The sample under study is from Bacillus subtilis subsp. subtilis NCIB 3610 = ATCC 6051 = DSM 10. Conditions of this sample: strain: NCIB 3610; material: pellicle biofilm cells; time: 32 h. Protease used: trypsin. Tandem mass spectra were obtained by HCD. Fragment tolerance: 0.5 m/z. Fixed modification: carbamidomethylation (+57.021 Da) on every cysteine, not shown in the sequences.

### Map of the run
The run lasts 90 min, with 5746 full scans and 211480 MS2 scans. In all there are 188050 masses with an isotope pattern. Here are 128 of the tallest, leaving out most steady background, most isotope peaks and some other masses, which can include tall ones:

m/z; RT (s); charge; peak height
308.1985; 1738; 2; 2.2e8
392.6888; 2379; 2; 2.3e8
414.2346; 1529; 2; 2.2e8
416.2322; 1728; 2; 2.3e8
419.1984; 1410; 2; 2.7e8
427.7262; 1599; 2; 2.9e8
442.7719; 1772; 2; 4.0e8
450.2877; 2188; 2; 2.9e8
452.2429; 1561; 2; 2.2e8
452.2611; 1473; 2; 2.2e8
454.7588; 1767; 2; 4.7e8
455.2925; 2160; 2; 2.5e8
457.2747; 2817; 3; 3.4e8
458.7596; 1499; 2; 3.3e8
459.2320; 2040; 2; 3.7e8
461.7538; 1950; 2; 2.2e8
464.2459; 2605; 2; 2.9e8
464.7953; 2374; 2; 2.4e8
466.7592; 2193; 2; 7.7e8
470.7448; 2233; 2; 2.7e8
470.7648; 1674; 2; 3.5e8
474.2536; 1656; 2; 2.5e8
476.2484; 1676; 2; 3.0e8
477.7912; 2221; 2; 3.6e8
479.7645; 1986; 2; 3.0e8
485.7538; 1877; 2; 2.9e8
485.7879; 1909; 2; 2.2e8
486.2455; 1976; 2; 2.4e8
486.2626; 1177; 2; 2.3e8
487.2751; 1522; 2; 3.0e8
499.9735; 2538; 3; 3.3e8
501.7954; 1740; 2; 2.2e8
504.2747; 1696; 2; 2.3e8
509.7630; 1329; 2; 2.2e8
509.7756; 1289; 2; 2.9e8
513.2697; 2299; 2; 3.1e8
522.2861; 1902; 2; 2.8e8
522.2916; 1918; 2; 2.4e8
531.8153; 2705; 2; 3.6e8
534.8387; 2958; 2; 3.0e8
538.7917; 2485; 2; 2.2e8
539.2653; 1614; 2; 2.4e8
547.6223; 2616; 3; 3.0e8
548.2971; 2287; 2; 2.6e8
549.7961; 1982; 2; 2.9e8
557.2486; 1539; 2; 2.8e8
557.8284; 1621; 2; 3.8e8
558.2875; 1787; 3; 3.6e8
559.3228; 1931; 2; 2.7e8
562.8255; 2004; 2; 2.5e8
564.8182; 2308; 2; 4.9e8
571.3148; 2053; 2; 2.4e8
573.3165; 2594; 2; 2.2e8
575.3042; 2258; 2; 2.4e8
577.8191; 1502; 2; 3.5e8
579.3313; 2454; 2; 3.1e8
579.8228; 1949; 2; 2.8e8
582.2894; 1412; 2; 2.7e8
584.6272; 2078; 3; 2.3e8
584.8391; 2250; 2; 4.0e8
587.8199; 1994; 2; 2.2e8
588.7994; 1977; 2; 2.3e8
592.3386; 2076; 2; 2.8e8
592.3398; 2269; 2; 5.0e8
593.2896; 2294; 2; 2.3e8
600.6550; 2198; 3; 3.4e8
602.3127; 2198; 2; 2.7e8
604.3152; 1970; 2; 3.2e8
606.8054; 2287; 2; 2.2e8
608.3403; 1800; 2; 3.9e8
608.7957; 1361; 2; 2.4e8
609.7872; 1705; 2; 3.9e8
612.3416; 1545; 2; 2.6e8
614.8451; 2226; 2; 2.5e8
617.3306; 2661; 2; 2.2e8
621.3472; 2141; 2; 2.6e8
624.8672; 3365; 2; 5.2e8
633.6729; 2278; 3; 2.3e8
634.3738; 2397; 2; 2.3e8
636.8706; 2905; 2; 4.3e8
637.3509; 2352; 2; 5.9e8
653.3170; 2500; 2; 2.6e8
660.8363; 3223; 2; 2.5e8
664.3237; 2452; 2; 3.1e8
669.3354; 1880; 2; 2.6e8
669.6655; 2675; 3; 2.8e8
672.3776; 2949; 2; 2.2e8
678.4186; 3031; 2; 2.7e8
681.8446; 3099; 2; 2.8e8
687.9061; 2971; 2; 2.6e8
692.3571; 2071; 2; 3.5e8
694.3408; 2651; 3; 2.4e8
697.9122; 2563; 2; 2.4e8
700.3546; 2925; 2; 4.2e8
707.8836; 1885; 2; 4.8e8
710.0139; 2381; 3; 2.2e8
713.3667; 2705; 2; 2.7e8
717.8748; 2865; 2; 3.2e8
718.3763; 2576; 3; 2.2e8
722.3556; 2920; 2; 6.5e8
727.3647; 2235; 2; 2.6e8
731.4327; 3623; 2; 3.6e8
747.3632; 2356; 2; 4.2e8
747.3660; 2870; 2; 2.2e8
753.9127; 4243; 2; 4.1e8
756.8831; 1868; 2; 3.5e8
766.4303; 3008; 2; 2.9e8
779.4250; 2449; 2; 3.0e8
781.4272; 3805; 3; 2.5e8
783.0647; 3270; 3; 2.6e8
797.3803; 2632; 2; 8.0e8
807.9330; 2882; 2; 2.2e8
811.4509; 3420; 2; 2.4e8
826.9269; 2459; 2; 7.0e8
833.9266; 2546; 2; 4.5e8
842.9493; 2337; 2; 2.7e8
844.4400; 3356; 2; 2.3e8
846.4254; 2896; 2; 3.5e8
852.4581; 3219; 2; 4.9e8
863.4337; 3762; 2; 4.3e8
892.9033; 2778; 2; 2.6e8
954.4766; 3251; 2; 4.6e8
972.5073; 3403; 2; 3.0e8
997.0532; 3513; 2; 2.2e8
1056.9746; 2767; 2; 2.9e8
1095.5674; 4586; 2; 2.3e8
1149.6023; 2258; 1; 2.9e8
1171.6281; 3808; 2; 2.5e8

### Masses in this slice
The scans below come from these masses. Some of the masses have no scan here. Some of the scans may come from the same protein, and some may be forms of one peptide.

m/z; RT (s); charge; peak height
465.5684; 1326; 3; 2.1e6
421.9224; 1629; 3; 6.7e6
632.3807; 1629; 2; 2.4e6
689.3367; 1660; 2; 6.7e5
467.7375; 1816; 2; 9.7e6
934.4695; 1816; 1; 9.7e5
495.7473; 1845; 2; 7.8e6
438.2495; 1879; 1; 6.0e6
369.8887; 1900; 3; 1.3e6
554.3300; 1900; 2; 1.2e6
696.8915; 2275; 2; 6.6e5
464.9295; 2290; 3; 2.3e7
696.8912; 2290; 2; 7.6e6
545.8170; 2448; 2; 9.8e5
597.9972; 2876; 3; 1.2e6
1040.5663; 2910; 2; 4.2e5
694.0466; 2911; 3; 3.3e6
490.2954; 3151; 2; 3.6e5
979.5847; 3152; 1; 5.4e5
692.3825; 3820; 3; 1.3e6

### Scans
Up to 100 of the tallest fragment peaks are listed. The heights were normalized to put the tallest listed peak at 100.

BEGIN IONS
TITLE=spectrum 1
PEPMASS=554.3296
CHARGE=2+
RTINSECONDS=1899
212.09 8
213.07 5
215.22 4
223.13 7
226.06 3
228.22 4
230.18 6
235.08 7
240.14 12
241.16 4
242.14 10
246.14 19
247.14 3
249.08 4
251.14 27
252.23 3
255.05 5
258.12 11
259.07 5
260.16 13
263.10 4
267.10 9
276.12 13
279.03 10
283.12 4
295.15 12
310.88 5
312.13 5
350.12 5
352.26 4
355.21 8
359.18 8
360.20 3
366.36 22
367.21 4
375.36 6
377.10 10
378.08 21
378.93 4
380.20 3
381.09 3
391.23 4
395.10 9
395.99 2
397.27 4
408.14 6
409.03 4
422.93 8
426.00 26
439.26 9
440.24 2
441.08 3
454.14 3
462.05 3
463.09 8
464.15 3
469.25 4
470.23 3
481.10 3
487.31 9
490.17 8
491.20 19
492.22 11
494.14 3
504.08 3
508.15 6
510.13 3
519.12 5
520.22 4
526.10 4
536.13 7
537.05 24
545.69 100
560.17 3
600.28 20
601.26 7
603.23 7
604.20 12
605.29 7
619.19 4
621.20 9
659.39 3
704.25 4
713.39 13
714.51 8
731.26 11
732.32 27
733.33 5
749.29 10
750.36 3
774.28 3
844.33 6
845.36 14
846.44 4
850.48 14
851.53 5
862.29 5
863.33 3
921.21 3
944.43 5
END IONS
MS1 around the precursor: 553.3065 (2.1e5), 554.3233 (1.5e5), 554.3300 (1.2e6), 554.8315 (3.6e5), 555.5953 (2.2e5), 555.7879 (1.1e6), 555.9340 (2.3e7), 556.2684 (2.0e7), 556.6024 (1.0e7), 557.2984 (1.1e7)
Ions assigned: 246.14 y(2)+ +VK, 359.18 y(3)+ +I, 487.31 y(4)+ +Q, 600.28 y(5)+ +L, 713.39 y(6)+ +I, 850.48 y(7)+ +H, 426.00 y(7)++, 258.12 b(2)+ +QE, 395.10 b(3)+ +H, 508.15 b(4)+ +I, 621.20 b(5)+ +L, 749.29 b(6)+ +Q, 377.10 b(3)-H2O+, 378.08 b(3)-NH3+, 491.20 b(4)-NH3+, 603.23 b(5)-H2O+, 604.20 b(5)-NH3+, 731.26 b(6)-H2O+, 732.32 b(6)-NH3+, 845.36 b(7)-NH3+, 944.43 b(8)-NH3+, 545.69 precursor-H2O++, 378.93 b(3)-NH3+ isotope, 395.99 b(3)+ isotope, 601.26 y(5)+ isotope, 714.51 y(6)+ isotope, 733.33 b(6)-NH3+ isotope, 750.36 b(6)+ isotope, 846.44 b(7)-NH3+ isotope, 851.53 y(7)+ isotope
Leading candidate: QEHILQIVK
Confidence: almost certain
Other candidates: -
Source protein: Transcriptional repressor CcpN (ccpN, O34994)

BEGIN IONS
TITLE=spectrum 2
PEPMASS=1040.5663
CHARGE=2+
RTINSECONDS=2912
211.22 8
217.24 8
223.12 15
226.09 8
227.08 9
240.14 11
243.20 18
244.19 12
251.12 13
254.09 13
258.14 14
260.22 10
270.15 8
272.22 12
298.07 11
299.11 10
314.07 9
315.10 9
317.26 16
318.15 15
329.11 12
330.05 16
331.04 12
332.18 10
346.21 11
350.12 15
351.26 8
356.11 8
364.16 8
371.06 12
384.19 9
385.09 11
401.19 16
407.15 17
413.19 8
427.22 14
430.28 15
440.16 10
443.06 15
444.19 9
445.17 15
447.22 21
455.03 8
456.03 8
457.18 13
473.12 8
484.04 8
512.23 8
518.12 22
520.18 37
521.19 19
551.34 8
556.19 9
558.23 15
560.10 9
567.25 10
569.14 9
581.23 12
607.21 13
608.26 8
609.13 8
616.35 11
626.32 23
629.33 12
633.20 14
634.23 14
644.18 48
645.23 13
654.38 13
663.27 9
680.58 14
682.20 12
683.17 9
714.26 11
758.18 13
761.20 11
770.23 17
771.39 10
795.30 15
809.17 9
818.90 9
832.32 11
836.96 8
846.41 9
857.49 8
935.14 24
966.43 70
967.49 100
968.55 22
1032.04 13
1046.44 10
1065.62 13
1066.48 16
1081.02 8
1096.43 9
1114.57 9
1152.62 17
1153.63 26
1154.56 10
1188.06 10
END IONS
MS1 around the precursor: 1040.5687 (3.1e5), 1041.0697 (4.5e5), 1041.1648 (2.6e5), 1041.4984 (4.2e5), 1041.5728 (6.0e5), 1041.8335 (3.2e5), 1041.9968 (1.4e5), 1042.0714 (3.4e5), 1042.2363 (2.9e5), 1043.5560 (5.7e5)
Ions assigned: 407.15 y(3)+ +MTR, 520.18 y(4)+ +I, 633.20 y(5)+ +I, 770.23 y(6)+ +H, 966.43 y(8)+ +PV, 1065.62 y(9)+ +V, 1152.62 y(10)+ +S, 272.22 b(3)+ +ASI, 329.11 b(4)+ +G, 457.18 b(5)+ +Q, 714.26 b(7)+ +QE, 1114.57 b(11)+, 254.09 b(3)-H2O+, 440.16 b(5)-NH3+, 567.25 b(6)-H2O+, 1096.43 b(11)-H2O+, 771.39 y(6)+ isotope
Leading candidate: ASIGQQELTSVPVHIIMTR
Confidence: almost certain
Other candidates: -
Source protein: Transcriptional repressor CcpN (ccpN, O34994)

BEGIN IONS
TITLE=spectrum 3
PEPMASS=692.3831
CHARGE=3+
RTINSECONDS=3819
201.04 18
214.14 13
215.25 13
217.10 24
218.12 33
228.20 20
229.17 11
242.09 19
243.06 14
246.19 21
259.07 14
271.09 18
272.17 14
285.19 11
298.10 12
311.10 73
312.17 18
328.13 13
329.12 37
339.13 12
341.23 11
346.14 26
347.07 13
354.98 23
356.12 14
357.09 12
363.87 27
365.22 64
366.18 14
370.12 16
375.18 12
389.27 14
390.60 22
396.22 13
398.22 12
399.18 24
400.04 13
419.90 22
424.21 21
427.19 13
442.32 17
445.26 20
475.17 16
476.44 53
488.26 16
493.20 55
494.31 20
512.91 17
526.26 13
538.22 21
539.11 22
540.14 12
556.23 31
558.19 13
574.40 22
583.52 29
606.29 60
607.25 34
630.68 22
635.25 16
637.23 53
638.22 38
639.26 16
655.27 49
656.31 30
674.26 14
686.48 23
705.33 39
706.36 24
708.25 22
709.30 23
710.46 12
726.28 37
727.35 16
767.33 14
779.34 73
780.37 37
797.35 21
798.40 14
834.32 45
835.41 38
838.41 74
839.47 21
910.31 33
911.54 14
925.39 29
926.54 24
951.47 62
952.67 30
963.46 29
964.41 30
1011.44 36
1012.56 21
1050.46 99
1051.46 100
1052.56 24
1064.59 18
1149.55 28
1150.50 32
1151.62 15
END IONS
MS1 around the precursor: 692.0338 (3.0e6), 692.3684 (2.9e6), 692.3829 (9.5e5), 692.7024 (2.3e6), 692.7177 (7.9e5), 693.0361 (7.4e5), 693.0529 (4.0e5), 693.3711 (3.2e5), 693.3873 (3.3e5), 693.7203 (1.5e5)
Ions assigned: 246.19 y(2)+ +AR, 375.18 y(3)+ +E, 488.26 y(4)+ +L, 635.25 y(5)+ +F, 779.34 y(7)+ +SG, 910.31 y(8)+ +M, 1011.44 y(9)+ +T, 655.27 y(12)++ +AIL, 442.32 b(4)+, 767.33 b(7)+ +PDL, 838.41 b(8)+ +A, 419.90 b(8)++, 476.44 b(9)++ +I, 1064.59 b(10)+ +L, 583.52 b(11)++ +T, 674.26 y(6)-H2O+, 424.21 b(4)-H2O+, 637.23 b(6)-NH3+, 951.47 b(9)+ or b(18)++, 686.48 precursor-H2O+++, 780.37 y(7)+ isotope, 839.47 b(8)+ isotope, 1012.56 y(9)+ isotope
Leading candidate: ATLRPDLAILTMSGFLEAR
Confidence: almost certain
Other candidates: -
Source protein: Transcriptional repressor CcpN (ccpN, O34994)

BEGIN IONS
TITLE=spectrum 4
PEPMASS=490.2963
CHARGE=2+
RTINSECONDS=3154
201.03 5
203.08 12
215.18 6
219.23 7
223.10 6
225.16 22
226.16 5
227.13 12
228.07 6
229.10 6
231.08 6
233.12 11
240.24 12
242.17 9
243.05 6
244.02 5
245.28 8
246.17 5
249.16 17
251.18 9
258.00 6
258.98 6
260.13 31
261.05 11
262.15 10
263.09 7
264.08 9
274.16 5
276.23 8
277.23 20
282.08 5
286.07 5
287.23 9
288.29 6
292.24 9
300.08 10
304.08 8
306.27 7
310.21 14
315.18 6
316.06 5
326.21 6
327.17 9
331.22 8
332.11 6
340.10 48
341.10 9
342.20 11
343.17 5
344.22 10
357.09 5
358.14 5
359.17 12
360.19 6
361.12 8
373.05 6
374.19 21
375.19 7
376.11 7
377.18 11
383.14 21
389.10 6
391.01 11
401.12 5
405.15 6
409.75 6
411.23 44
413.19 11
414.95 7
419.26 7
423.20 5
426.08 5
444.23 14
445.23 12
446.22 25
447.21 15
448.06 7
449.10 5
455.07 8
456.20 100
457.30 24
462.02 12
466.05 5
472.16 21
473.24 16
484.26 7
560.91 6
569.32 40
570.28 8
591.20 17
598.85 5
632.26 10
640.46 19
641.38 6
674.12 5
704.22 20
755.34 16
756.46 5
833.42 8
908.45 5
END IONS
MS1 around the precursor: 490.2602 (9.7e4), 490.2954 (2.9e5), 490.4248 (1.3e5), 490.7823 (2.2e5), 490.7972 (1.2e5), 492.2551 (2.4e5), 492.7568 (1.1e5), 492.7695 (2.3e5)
Ions assigned: 260.13 y(2)+ +IK, 359.17 y(3)+ +V, 456.20 y(4)+ +P, 569.32 y(5)+ +L, 640.46 y(6)+ +A, 755.34 y(7)+ +D, 225.16 b(2)+ +[-17.0265]-QI, 340.10 b(3)+ +D, 411.23 b(4)+ +A, 833.42 b(8)+, 242.17 y(2)-H2O+, 342.20 y(3)-NH3+, 457.30 y(4)+ isotope, 570.28 y(5)+ isotope, 641.38 y(6)+ isotope, 756.46 y(7)+ isotope
Leading candidate: [-17.0265]-QIDALPVIK
Confidence: almost certain
Other candidates: -
Source protein: Transcriptional repressor CcpN (ccpN, O34994)

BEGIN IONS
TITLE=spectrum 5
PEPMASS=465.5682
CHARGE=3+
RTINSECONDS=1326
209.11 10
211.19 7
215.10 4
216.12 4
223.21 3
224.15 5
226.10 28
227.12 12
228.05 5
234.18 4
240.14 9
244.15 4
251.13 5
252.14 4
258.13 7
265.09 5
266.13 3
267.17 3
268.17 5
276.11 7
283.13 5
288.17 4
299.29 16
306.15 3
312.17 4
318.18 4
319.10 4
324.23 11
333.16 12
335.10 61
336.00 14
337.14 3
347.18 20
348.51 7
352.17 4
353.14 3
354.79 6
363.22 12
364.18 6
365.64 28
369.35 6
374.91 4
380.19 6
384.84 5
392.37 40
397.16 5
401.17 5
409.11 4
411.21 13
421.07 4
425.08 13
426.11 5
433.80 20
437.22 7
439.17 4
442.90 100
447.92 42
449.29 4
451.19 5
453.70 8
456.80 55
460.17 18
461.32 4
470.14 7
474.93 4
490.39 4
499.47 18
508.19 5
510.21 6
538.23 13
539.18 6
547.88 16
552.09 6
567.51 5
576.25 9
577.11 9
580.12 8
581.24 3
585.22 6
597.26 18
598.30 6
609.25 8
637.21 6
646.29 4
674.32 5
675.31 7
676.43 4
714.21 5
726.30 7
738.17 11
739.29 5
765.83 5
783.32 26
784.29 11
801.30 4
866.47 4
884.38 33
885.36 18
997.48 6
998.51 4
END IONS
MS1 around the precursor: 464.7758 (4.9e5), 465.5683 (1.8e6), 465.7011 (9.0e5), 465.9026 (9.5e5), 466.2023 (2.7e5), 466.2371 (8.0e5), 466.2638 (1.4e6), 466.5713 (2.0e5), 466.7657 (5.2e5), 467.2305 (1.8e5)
Ions assigned: 276.11 y(2)+ +EK, 347.18 y(3)+ +A, 460.17 y(4)+ +I, 597.26 y(5)+ +H, 299.29 y(5)++, 726.30 y(6)+ +E, 783.32 y(7)+ +G, 392.37 y(7)++, 884.38 y(8)+ +T, 442.90 y(8)++, 997.48 y(9)+ +I, 499.47 y(9)++, 333.16 y(9)+++, 547.88 y(10)++ +P, 365.64 y(10)+++, 576.25 y(11)++ +G, 335.10 b(7)++, 258.13 y(2)-H2O+, 433.80 y(8)-H2O++, 226.10 b(2)-H2O+, 461.32 y(4)+ isotope, 598.30 y(5)+ isotope, 784.29 y(7)+ isotope, 885.36 y(8)+ isotope, 998.51 y(9)+ isotope
Leading candidate: ENGPITGEHIAEK
Confidence: almost certain
Other candidates: -
Source protein: Transcriptional repressor CcpN (ccpN, O34994)

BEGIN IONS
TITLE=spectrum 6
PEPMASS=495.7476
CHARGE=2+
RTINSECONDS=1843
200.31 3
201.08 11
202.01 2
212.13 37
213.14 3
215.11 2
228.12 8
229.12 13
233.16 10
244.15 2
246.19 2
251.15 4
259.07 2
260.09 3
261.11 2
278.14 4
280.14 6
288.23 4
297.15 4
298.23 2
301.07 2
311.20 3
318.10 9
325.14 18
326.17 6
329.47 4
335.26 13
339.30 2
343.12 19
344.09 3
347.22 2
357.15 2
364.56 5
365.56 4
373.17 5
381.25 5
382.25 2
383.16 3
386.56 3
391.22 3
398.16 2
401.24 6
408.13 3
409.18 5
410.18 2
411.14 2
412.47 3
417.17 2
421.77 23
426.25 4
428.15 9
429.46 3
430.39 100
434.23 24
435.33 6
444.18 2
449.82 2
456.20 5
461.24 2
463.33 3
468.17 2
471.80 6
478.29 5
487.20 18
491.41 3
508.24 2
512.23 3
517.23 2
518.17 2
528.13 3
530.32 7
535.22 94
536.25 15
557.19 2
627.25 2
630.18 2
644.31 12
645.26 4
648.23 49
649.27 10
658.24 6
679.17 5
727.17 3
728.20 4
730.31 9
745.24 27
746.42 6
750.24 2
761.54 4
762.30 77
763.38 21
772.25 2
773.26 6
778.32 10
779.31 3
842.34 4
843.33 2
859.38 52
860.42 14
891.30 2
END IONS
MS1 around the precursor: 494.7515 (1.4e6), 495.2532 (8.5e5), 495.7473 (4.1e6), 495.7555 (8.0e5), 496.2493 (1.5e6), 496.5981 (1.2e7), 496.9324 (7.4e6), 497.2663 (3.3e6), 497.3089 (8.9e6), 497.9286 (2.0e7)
Ions assigned: 335.26 y(2)+ +CR, 434.23 y(3)+ +V, 535.22 y(4)+ +T, 648.23 y(5)+ +I, 762.30 y(6)+ +N, 859.38 y(7)+ +P, 430.39 y(7)++, 229.12 b(2)+ +MP, 343.12 b(3)+ +N, 456.20 b(4)+ +I, 318.10 y(2)-NH3+, 417.17 y(3)-NH3+, 517.23 y(4)-H2O+, 518.17 y(4)-NH3+, 745.24 y(6)-NH3+, 842.34 y(7)-NH3+, 325.14 b(3)-H2O+, 201.08 a(2)+, 435.33 y(3)+ isotope, 536.25 y(4)+ isotope, 649.27 y(5)+ isotope, 746.42 y(6)-NH3+ isotope, 763.38 y(6)+ isotope, 843.33 y(7)-NH3+ isotope, 860.42 y(7)+ isotope
Leading candidate: MPNITVCR
Confidence: almost certain
Other candidates: -
Source protein: Transcriptional repressor CcpN (ccpN, O34994)

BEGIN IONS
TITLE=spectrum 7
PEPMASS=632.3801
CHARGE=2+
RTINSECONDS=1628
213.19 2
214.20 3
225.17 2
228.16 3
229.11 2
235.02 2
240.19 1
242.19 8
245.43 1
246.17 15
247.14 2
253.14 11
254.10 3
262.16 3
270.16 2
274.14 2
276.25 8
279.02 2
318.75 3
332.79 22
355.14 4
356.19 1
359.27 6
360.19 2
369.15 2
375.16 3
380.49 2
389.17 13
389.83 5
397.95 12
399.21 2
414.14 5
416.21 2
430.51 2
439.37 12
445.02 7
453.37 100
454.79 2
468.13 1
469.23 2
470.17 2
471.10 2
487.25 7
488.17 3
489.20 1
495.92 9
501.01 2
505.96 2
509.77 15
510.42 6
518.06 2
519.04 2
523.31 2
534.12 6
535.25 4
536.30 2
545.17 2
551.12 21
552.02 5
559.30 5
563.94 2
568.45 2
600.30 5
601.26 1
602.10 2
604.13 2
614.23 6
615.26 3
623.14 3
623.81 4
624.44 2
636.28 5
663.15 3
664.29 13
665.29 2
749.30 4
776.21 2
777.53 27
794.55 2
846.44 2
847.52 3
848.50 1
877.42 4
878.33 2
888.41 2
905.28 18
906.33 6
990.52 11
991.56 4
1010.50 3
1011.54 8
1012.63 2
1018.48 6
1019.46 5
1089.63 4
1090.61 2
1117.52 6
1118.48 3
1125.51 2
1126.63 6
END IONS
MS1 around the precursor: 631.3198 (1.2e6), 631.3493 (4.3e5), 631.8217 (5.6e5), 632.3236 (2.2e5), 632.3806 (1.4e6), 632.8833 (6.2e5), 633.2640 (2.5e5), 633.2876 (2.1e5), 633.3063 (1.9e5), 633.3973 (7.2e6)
Relative to scan 1, this peptide measures about 156.10 Da heavier. Recurring here: scan 1's y(2)+, y(3)+, y(4)+ and y(5)+. Moved by the same mass: scan 1's b(2)+ to 414.14 (b(3)+ here), b(3)+ to 551.12 (b(4)+ here), b(4)+ to 664.29 (b(5)+ here), b(5)+ to 777.53 (b(6)+ here), b(6)+ to 905.28 (b(7)+ here).
Ions assigned: 246.17 y(2)+ +VK, 359.27 y(3)+ +I, 487.25 y(4)+ +Q, 600.30 y(5)+ +L, 414.14 b(3)+ +RQE, 551.12 b(4)+ +H, 664.29 b(5)+ +I, 332.79 b(5)++, 777.53 b(6)+ +L, 389.17 b(6)++, 905.28 b(7)+ +Q, 453.37 b(7)++, 1018.48 b(8)+ +I, 509.77 b(8)++, 1117.52 b(9)+ +V, 228.16 y(2)-H2O+, 470.17 y(4)-NH3+, 534.12 b(4)-NH3+, 990.52 a(8)+, 552.02 b(4)+ isotope, 601.26 y(5)+ isotope, 665.29 b(5)+ isotope, 906.33 b(7)+ isotope, 1118.48 b(9)+ isotope
Leading candidate: RQEHILQIVK
Confidence: almost certain
Other candidates: -
Source protein: Transcriptional repressor CcpN (ccpN, O34994)

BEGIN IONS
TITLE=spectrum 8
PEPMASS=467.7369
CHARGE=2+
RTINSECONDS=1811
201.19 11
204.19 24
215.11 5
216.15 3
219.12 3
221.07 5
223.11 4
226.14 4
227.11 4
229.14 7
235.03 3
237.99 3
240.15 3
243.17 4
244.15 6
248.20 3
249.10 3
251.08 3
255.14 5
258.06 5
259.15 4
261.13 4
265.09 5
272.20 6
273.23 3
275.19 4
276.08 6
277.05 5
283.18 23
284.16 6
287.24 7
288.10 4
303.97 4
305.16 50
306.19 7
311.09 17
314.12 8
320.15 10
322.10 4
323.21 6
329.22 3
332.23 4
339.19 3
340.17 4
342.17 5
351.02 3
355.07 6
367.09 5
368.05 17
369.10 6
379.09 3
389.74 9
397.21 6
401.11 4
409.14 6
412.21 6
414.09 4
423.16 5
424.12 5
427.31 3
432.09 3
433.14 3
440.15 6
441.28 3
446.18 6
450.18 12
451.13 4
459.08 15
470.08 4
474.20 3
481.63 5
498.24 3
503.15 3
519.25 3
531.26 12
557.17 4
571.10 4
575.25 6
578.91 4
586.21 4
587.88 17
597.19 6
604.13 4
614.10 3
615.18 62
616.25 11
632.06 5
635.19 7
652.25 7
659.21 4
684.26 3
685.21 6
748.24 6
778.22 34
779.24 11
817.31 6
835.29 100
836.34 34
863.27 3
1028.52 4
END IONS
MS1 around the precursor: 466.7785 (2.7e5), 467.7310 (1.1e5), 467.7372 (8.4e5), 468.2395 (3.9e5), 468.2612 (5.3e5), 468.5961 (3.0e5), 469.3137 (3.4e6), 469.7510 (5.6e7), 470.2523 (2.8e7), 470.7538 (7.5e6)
Ions assigned: 204.19 y(2)+ +GK, 305.16 y(3)+ +T, 615.18 y(5)+ +FY, 778.22 y(6)+ +Y, 389.74 y(6)++, 835.29 y(7)+ +G, 320.15 b(3)+ +VGY, 450.18 y(4)-H2O+, 817.31 y(7)-H2O+, 616.25 y(5)+ isotope, 779.24 y(6)+ isotope, 836.34 y(7)+ isotope
Leading candidate: VGYFYTGK
Confidence: highly likely
Other candidates: -
Source protein: Transcriptional repressor CcpN (ccpN, O34994)

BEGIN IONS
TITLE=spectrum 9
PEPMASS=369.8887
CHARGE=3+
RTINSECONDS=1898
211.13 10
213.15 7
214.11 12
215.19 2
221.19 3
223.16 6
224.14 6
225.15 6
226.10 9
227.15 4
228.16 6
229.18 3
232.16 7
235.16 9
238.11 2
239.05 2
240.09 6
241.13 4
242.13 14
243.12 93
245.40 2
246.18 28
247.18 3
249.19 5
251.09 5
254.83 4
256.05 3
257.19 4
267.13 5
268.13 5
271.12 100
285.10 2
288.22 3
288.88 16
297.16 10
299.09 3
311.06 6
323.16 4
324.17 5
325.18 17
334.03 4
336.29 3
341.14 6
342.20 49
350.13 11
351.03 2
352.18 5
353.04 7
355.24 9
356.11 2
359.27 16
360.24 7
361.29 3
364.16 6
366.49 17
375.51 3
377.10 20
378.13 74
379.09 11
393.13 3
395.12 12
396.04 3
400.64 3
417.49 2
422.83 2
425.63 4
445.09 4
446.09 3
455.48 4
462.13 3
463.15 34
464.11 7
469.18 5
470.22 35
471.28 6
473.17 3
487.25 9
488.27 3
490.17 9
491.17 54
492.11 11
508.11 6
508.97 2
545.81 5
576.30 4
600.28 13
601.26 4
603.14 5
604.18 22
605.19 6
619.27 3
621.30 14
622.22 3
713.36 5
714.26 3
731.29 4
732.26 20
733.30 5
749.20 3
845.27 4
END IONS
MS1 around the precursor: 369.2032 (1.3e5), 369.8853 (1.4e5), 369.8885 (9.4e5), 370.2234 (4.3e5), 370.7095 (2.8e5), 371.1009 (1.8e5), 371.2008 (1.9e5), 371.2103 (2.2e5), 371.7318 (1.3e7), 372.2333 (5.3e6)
Same neutral mass as scan 1, in a different charge state and at about the same time. Recurring here: scan 1's b(3)+, b(5)+, y(2)+, y(3)+, y(4)+ and y(5)+.
Ions assigned: 246.18 y(2)+ +VK, 359.27 y(3)+ +I, 487.25 y(4)+ +Q, 600.28 y(5)+ +L, 395.12 b(3)+ +QEH, 621.30 b(5)+ +IL, 342.20 y(3)-NH3+, 240.09 b(2)-H2O+, 377.10 b(3)-H2O+, 378.13 b(3)-NH3+, 490.17 b(4)-H2O+ or y(8)++, 379.09 b(3)-NH3+ isotope, 396.04 b(3)+ isotope, 488.27 y(4)+ isotope, 601.26 y(5)+ isotope, 622.22 b(5)+ isotope
Leading candidate: QEHILQIVK
Confidence: almost certain
Other candidates: -
Source protein: Transcriptional repressor CcpN (ccpN, O34994)

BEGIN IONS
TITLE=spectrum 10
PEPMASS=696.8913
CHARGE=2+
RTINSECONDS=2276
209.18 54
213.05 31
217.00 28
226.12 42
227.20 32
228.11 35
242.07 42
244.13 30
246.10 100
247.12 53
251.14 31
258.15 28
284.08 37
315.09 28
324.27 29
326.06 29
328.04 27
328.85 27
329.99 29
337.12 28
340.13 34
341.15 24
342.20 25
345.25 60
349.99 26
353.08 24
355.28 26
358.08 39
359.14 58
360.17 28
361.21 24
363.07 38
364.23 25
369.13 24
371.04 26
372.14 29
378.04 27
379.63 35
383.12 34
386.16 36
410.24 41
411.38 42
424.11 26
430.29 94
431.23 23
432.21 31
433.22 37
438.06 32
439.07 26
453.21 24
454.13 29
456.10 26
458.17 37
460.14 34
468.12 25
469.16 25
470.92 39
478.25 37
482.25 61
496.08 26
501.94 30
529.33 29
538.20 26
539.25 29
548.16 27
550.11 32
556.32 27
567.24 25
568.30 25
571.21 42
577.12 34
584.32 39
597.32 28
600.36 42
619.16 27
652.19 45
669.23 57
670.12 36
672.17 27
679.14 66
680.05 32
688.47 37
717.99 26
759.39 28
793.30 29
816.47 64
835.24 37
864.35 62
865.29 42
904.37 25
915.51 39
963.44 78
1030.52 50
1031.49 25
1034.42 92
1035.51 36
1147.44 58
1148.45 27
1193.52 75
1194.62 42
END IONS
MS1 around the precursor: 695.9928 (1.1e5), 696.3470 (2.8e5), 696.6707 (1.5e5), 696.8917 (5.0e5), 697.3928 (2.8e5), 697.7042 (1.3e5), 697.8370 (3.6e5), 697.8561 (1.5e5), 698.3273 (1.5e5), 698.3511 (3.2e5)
Ions assigned: 246.10 y(2)+ +VK, 359.14 y(3)+ +L, 430.29 y(4)+ +A, 529.33 y(5)+ +V, 600.36 y(6)+ +A, 816.47 y(8)+ +SE, 915.51 y(9)+ +V, 1030.52 y(10)+ +D, 1193.52 y(11)+ +Y, 597.32 y(11)++, 363.07 b(3)+ +KAY, 478.25 b(4)+ +D, 577.12 b(5)+ +V, 793.30 b(7)+ +SE, 864.35 b(8)+ +A, 963.44 b(9)+ +V, 1034.42 b(10)+ +A, 228.11 y(2)-H2O+, 342.20 y(3)-NH3+, 460.14 b(4)-H2O+, 431.23 y(4)+ isotope, 865.29 b(8)+ isotope, 1031.49 y(10)+ isotope, 1035.51 b(10)+ isotope, 1194.62 y(11)+ isotope
Leading candidate: KAYDVSEAVALVK
Confidence: almost certain
Other candidates: -
Source protein: Large ribosomal subunit protein uL1 (rplA, Q06797)

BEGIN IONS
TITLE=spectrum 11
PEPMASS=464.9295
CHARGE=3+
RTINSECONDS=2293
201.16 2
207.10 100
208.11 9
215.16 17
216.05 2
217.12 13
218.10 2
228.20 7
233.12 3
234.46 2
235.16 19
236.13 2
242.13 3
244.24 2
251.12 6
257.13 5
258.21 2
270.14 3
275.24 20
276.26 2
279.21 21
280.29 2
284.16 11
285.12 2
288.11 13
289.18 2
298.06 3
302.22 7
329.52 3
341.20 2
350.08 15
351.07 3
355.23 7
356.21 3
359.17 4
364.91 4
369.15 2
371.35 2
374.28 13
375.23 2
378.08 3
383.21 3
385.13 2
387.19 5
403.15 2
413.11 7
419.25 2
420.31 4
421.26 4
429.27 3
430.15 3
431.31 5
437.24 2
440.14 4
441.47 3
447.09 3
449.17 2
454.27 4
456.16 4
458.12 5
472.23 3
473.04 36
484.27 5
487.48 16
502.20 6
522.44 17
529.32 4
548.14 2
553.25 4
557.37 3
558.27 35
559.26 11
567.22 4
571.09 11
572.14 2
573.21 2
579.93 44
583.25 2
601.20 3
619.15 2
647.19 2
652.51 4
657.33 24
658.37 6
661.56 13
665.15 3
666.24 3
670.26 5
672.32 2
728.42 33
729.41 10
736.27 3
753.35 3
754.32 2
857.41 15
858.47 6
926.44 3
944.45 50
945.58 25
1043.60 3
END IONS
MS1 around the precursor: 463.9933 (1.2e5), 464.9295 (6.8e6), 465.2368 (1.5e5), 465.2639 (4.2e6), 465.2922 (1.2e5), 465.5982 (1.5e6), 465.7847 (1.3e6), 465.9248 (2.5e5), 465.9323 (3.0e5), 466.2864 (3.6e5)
Ions assigned: 275.24 y(2)+ +KK, 374.28 y(3)+ +V, 487.48 y(4)+ +L, 558.27 y(5)+ +A, 657.33 y(6)+ +V, 728.42 y(7)+ +A, 857.41 y(8)+ +E, 944.45 y(9)+ +S, 473.04 y(9)++, 1043.60 y(10)+ +V, 522.44 y(10)++, 579.93 y(11)++ +D, 661.56 y(12)++ +Y, 235.16 b(2)+ +AY, 350.08 b(3)+ +D, 449.17 b(4)+ +V, 665.15 b(6)+ +SE, 736.27 b(7)+ +A, 217.12 b(2)-H2O+, 207.10 a(2)+, 351.07 b(3)+ isotope, 375.23 y(3)+ isotope, 559.26 y(5)+ isotope, 658.37 y(6)+ isotope, 729.41 y(7)+ isotope, 858.47 y(8)+ isotope, 945.58 y(9)+ isotope
Leading candidate: AYDVSEAVALVKK
Confidence: almost certain
Other candidates: -
Source protein: Large ribosomal subunit protein uL1 (rplA, Q06797)

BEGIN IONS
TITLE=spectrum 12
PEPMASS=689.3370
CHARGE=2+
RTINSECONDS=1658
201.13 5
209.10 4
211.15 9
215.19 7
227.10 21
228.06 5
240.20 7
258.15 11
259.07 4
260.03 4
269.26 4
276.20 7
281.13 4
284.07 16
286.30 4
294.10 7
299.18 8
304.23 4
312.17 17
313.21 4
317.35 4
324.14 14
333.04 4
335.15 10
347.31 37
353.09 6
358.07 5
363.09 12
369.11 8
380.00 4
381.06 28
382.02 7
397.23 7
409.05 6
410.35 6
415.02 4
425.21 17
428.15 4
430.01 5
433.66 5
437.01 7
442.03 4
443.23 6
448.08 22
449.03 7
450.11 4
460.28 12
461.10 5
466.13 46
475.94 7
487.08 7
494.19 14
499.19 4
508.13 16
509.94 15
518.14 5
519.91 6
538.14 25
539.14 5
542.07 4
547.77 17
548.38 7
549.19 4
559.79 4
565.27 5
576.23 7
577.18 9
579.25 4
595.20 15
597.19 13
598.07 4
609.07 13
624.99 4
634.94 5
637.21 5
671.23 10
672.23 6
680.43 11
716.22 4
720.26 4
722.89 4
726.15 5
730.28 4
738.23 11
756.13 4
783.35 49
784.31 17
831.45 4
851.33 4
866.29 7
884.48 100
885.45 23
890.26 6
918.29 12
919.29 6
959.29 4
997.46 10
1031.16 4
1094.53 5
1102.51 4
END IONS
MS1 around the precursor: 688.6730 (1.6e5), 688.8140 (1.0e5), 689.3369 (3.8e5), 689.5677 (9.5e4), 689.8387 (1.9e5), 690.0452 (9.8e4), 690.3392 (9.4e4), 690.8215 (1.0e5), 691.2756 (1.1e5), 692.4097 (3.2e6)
Compared with scan 5, the neutral mass is about 17.02 Da lighter. The peaks in common include that scan's y(2)+, y(3)+, y(4)+, y(5)+, y(7)+, y(8)+, y(9)+ and y(10)++.
Ions assigned: 276.20 y(2)+ +EK, 347.31 y(3)+ +A, 460.28 y(4)+ +I, 597.19 y(5)+ +H, 783.35 y(7)+ +GE, 884.48 y(8)+ +T, 997.46 y(9)+ +I, 1094.53 y(10)+ +P, 547.77 y(10)++, 227.10 b(2)+ +EN[-17.0265], 284.07 b(3)+ +G, 381.06 b(4)+ +P, 494.19 b(5)+ +I, 595.20 b(6)+ +T, 918.29 b(9)+ +GEH, 1102.51 b(11)+ +IA, 258.15 y(2)-H2O+, 579.25 y(5)-H2O+, 209.10 b(2)-H2O+, 363.09 b(4)-H2O+, 577.18 b(6)-H2O+, 353.09 a(4)+, 466.13 a(5)+, 680.43 precursor-H2O++, 382.02 b(4)+ isotope, 461.10 y(4)+ isotope, 598.07 y(5)+ isotope, 784.31 y(7)+ isotope, 885.45 y(8)+ isotope, 919.29 b(9)+ isotope
Leading candidate: EN[-17.0265]GPITGEHIAEK
Confidence: more likely than not
Other candidates: -
Source protein: Transcriptional repressor CcpN (ccpN, O34994), if the peptide is right

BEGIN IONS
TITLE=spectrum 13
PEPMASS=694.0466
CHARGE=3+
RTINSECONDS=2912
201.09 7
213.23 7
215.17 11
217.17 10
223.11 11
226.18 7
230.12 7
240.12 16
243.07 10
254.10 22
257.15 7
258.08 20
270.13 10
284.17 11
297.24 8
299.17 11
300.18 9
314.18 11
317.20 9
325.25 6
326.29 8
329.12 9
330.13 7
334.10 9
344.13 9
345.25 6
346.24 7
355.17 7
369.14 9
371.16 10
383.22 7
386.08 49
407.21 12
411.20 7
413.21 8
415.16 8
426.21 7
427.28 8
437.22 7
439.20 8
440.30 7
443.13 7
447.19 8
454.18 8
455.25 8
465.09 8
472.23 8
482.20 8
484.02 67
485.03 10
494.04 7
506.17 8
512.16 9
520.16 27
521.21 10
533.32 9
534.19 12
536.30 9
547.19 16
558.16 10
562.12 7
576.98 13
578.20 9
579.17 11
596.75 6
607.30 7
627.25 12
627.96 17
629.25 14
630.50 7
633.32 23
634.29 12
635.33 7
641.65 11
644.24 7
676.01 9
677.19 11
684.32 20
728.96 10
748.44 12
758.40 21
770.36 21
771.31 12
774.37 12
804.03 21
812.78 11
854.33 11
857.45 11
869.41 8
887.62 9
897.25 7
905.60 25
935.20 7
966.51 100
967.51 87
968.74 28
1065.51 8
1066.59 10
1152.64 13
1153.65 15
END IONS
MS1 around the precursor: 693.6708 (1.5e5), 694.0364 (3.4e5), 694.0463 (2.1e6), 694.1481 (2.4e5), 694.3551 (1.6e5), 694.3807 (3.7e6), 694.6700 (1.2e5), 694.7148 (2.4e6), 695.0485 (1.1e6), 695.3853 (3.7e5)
The same neutral mass as scan 2, in a different charge state and at about the same time. Recurring here: scan 2's b(4)+, y(3)+, y(4)+, y(5)+, y(6)+, y(8)+, y(9)+ and y(10)+.
Ions assigned: 407.21 y(3)+ +MTR, 520.16 y(4)+ +I, 633.32 y(5)+ +I, 770.36 y(6)+ +H, 386.08 y(6)++, 869.41 y(7)+ +V, 966.51 y(8)+ +P, 484.02 y(8)++, 1065.51 y(9)+ +V, 533.32 y(9)++, 1152.64 y(10)+ +S, 576.98 y(10)++, 627.25 y(11)++ +T, 684.32 y(12)++ +L, 748.44 y(13)++ +E, 329.12 b(4)+, 258.08 y(2)-H2O+, 254.10 b(3)-H2O+, 439.20 b(5)-H2O+, 521.21 y(4)+ isotope, 634.29 y(5)+ isotope, 771.31 y(6)+ isotope
Leading candidate: ASIGQQELTSVPVHIIMTR
Confidence: almost certain
Other candidates: -
Source protein: Transcriptional repressor CcpN (ccpN, O34994)

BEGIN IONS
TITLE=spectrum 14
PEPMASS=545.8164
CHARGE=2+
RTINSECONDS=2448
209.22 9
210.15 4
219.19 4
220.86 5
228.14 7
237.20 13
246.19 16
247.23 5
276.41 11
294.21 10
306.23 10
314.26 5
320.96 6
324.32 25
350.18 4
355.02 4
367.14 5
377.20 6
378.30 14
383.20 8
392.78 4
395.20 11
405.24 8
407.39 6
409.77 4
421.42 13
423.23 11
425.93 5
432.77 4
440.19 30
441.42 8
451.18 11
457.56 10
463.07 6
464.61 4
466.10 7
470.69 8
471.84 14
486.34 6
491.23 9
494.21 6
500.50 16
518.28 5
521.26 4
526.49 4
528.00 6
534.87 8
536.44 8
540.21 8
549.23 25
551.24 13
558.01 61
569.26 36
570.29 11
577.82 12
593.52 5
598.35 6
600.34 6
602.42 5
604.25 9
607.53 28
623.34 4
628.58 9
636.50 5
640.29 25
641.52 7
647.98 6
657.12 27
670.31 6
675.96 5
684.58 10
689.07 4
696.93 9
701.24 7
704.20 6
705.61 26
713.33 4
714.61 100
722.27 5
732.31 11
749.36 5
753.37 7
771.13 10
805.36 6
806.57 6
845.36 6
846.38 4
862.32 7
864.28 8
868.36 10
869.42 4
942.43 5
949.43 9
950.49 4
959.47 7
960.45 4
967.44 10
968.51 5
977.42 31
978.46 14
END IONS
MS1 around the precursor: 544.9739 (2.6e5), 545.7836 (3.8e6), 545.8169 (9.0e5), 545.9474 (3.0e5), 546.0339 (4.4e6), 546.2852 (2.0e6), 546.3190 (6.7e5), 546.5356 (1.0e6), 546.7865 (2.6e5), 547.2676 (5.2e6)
Against scan 9, this peptide measures about 17.03 Da lighter. Shared peaks include that scan's y(2)+ and y(5)+. Shifted by that mass: scan 9's b(3)+ to 378.30, b(5)+ to 604.25.
Ions assigned: 246.19 y(2)+ +VK, 600.34 y(5)+ +LQI, 378.30 b(3)+ +[-17.0265]-QEH, 491.23 b(4)+ +I, 604.25 b(5)+ +L, 732.31 b(6)+ +Q, 845.36 b(7)+ +I, 228.14 y(2)-H2O+, 350.18 a(3)+, 846.38 b(7)+ isotope
Leading candidate: [-17.0265]-QEHILQIVK
Confidence: highly likely
Other candidates: -
Source protein: Transcriptional repressor CcpN (ccpN, O34994)

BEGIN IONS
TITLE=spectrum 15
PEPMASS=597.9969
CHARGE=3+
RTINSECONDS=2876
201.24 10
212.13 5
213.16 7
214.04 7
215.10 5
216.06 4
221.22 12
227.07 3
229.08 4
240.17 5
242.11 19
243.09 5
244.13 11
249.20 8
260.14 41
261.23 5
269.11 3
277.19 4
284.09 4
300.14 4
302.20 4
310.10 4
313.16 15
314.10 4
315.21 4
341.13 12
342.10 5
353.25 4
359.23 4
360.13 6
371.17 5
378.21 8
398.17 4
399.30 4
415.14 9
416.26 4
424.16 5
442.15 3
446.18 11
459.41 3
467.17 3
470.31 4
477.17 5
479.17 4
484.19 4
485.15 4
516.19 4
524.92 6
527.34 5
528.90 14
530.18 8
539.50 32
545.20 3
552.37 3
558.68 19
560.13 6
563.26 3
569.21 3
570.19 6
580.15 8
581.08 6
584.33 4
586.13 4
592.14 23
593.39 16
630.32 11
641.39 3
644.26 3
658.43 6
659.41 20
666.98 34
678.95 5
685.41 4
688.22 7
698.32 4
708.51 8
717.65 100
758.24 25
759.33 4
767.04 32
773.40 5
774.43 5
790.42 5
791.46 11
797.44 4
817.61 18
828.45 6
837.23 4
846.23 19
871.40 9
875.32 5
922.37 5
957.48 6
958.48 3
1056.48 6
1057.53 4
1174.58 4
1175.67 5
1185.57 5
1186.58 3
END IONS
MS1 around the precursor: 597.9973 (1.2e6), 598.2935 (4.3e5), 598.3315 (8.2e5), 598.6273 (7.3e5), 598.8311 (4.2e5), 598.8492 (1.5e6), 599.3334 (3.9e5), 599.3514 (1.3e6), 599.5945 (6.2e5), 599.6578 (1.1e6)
Ions assigned: no ion series assigned
Leading candidate: no reliable match

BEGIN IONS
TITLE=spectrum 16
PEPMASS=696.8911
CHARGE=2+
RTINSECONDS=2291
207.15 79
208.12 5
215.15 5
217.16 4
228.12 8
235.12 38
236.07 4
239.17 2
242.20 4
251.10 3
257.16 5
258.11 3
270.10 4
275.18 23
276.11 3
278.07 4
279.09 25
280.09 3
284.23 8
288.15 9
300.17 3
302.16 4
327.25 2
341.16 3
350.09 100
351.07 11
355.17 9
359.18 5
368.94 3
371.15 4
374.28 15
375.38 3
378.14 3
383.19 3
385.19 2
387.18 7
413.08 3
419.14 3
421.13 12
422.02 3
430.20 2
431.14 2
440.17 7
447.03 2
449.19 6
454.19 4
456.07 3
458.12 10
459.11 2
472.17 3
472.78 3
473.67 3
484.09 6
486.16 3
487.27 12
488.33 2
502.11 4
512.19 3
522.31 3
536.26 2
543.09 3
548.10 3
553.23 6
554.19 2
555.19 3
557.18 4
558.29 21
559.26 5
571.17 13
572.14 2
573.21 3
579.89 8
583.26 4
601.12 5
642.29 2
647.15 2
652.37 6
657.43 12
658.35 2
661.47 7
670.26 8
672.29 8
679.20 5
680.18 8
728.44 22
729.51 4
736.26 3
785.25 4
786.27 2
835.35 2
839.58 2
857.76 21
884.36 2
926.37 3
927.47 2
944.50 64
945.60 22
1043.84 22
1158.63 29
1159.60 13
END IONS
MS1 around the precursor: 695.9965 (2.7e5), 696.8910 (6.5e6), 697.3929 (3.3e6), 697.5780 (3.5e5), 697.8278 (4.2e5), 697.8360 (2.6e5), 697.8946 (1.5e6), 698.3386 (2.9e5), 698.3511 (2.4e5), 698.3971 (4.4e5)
Same neutral mass as scan 11, in a different charge state and at about the same time. Shared peaks include that scan's b(7)+, y(2)+, y(3)+, y(4)+, y(5)+, y(6)+, y(7)+ and y(9)+.
Ions assigned: 275.18 y(2)+ +KK, 374.28 y(3)+ +V, 487.27 y(4)+ +L, 558.29 y(5)+ +A, 657.43 y(6)+ +V, 728.44 y(7)+ +A, 944.50 y(9)+ +SE, 1158.63 y(11)+ +DV, 235.12 b(2)+ +AY, 350.09 b(3)+ +D, 449.19 b(4)+ +V, 536.26 b(5)+ +S, 736.26 b(7)+ +EA, 835.35 b(8)+ +V, 257.16 y(2)-H2O+, 839.58 y(8)-H2O+, 217.16 b(2)-H2O+, 431.14 b(4)-H2O+, 647.15 b(6)-H2O+, 207.15 a(2)+, 421.13 a(4)+, 351.07 b(3)+ isotope, 375.38 y(3)+ isotope, 488.33 y(4)+ isotope, 559.26 y(5)+ isotope, 658.35 y(6)+ isotope, 729.51 y(7)+ isotope, 945.60 y(9)+ isotope, 1159.60 y(11)+ isotope
Leading candidate: AYDVSEAVALVKK
Confidence: almost certain
Other candidates: -
Source protein: Large ribosomal subunit protein uL1 (rplA, Q06797)

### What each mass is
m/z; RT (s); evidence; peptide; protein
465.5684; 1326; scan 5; ENGPITGEHIAEK; ccpN
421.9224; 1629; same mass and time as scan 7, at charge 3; RQEHILQIVK; ccpN
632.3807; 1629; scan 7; RQEHILQIVK; ccpN
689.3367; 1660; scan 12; EN[-17.0265]GPITGEHIAEK (uncertain); ccpN, if the peptide is right
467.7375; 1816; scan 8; VGYFYTGK; ccpN
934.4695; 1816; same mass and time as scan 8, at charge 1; VGYFYTGK; ccpN
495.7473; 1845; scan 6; MPNITVCR; ccpN
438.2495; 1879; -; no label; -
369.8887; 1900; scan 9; QEHILQIVK; ccpN
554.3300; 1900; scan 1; QEHILQIVK; ccpN
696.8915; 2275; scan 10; KAYDVSEAVALVK; rplA
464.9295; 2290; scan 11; AYDVSEAVALVKK; rplA
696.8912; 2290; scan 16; AYDVSEAVALVKK; rplA
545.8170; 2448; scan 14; [-17.0265]-QEHILQIVK; ccpN
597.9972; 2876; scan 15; no label; -
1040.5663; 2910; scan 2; ASIGQQELTSVPVHIIMTR; ccpN
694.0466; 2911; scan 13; ASIGQQELTSVPVHIIMTR; ccpN
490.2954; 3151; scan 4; [-17.0265]-QIDALPVIK; ccpN
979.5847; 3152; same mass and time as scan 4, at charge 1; [-17.0265]-QIDALPVIK; ccpN
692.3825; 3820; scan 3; ATLRPDLAILTMSGFLEAR; ccpN

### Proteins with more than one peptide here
- Scans 1, 2, 3, 4, 5, 6, 7, 8, 9, 13 and 14: 8 peptides of Transcriptional repressor CcpN (ccpN, O34994). These scans cover residues 9-31, 37-55, 58-65, 132-158 and 174-182 of its 212 residues. Scan 12 may belong here too.
- Scans 10, 11 and 16: 2 peptides of Large ribosomal subunit protein uL1 (rplA, Q06797). These scans cover residues 19-32 of its 232 residues.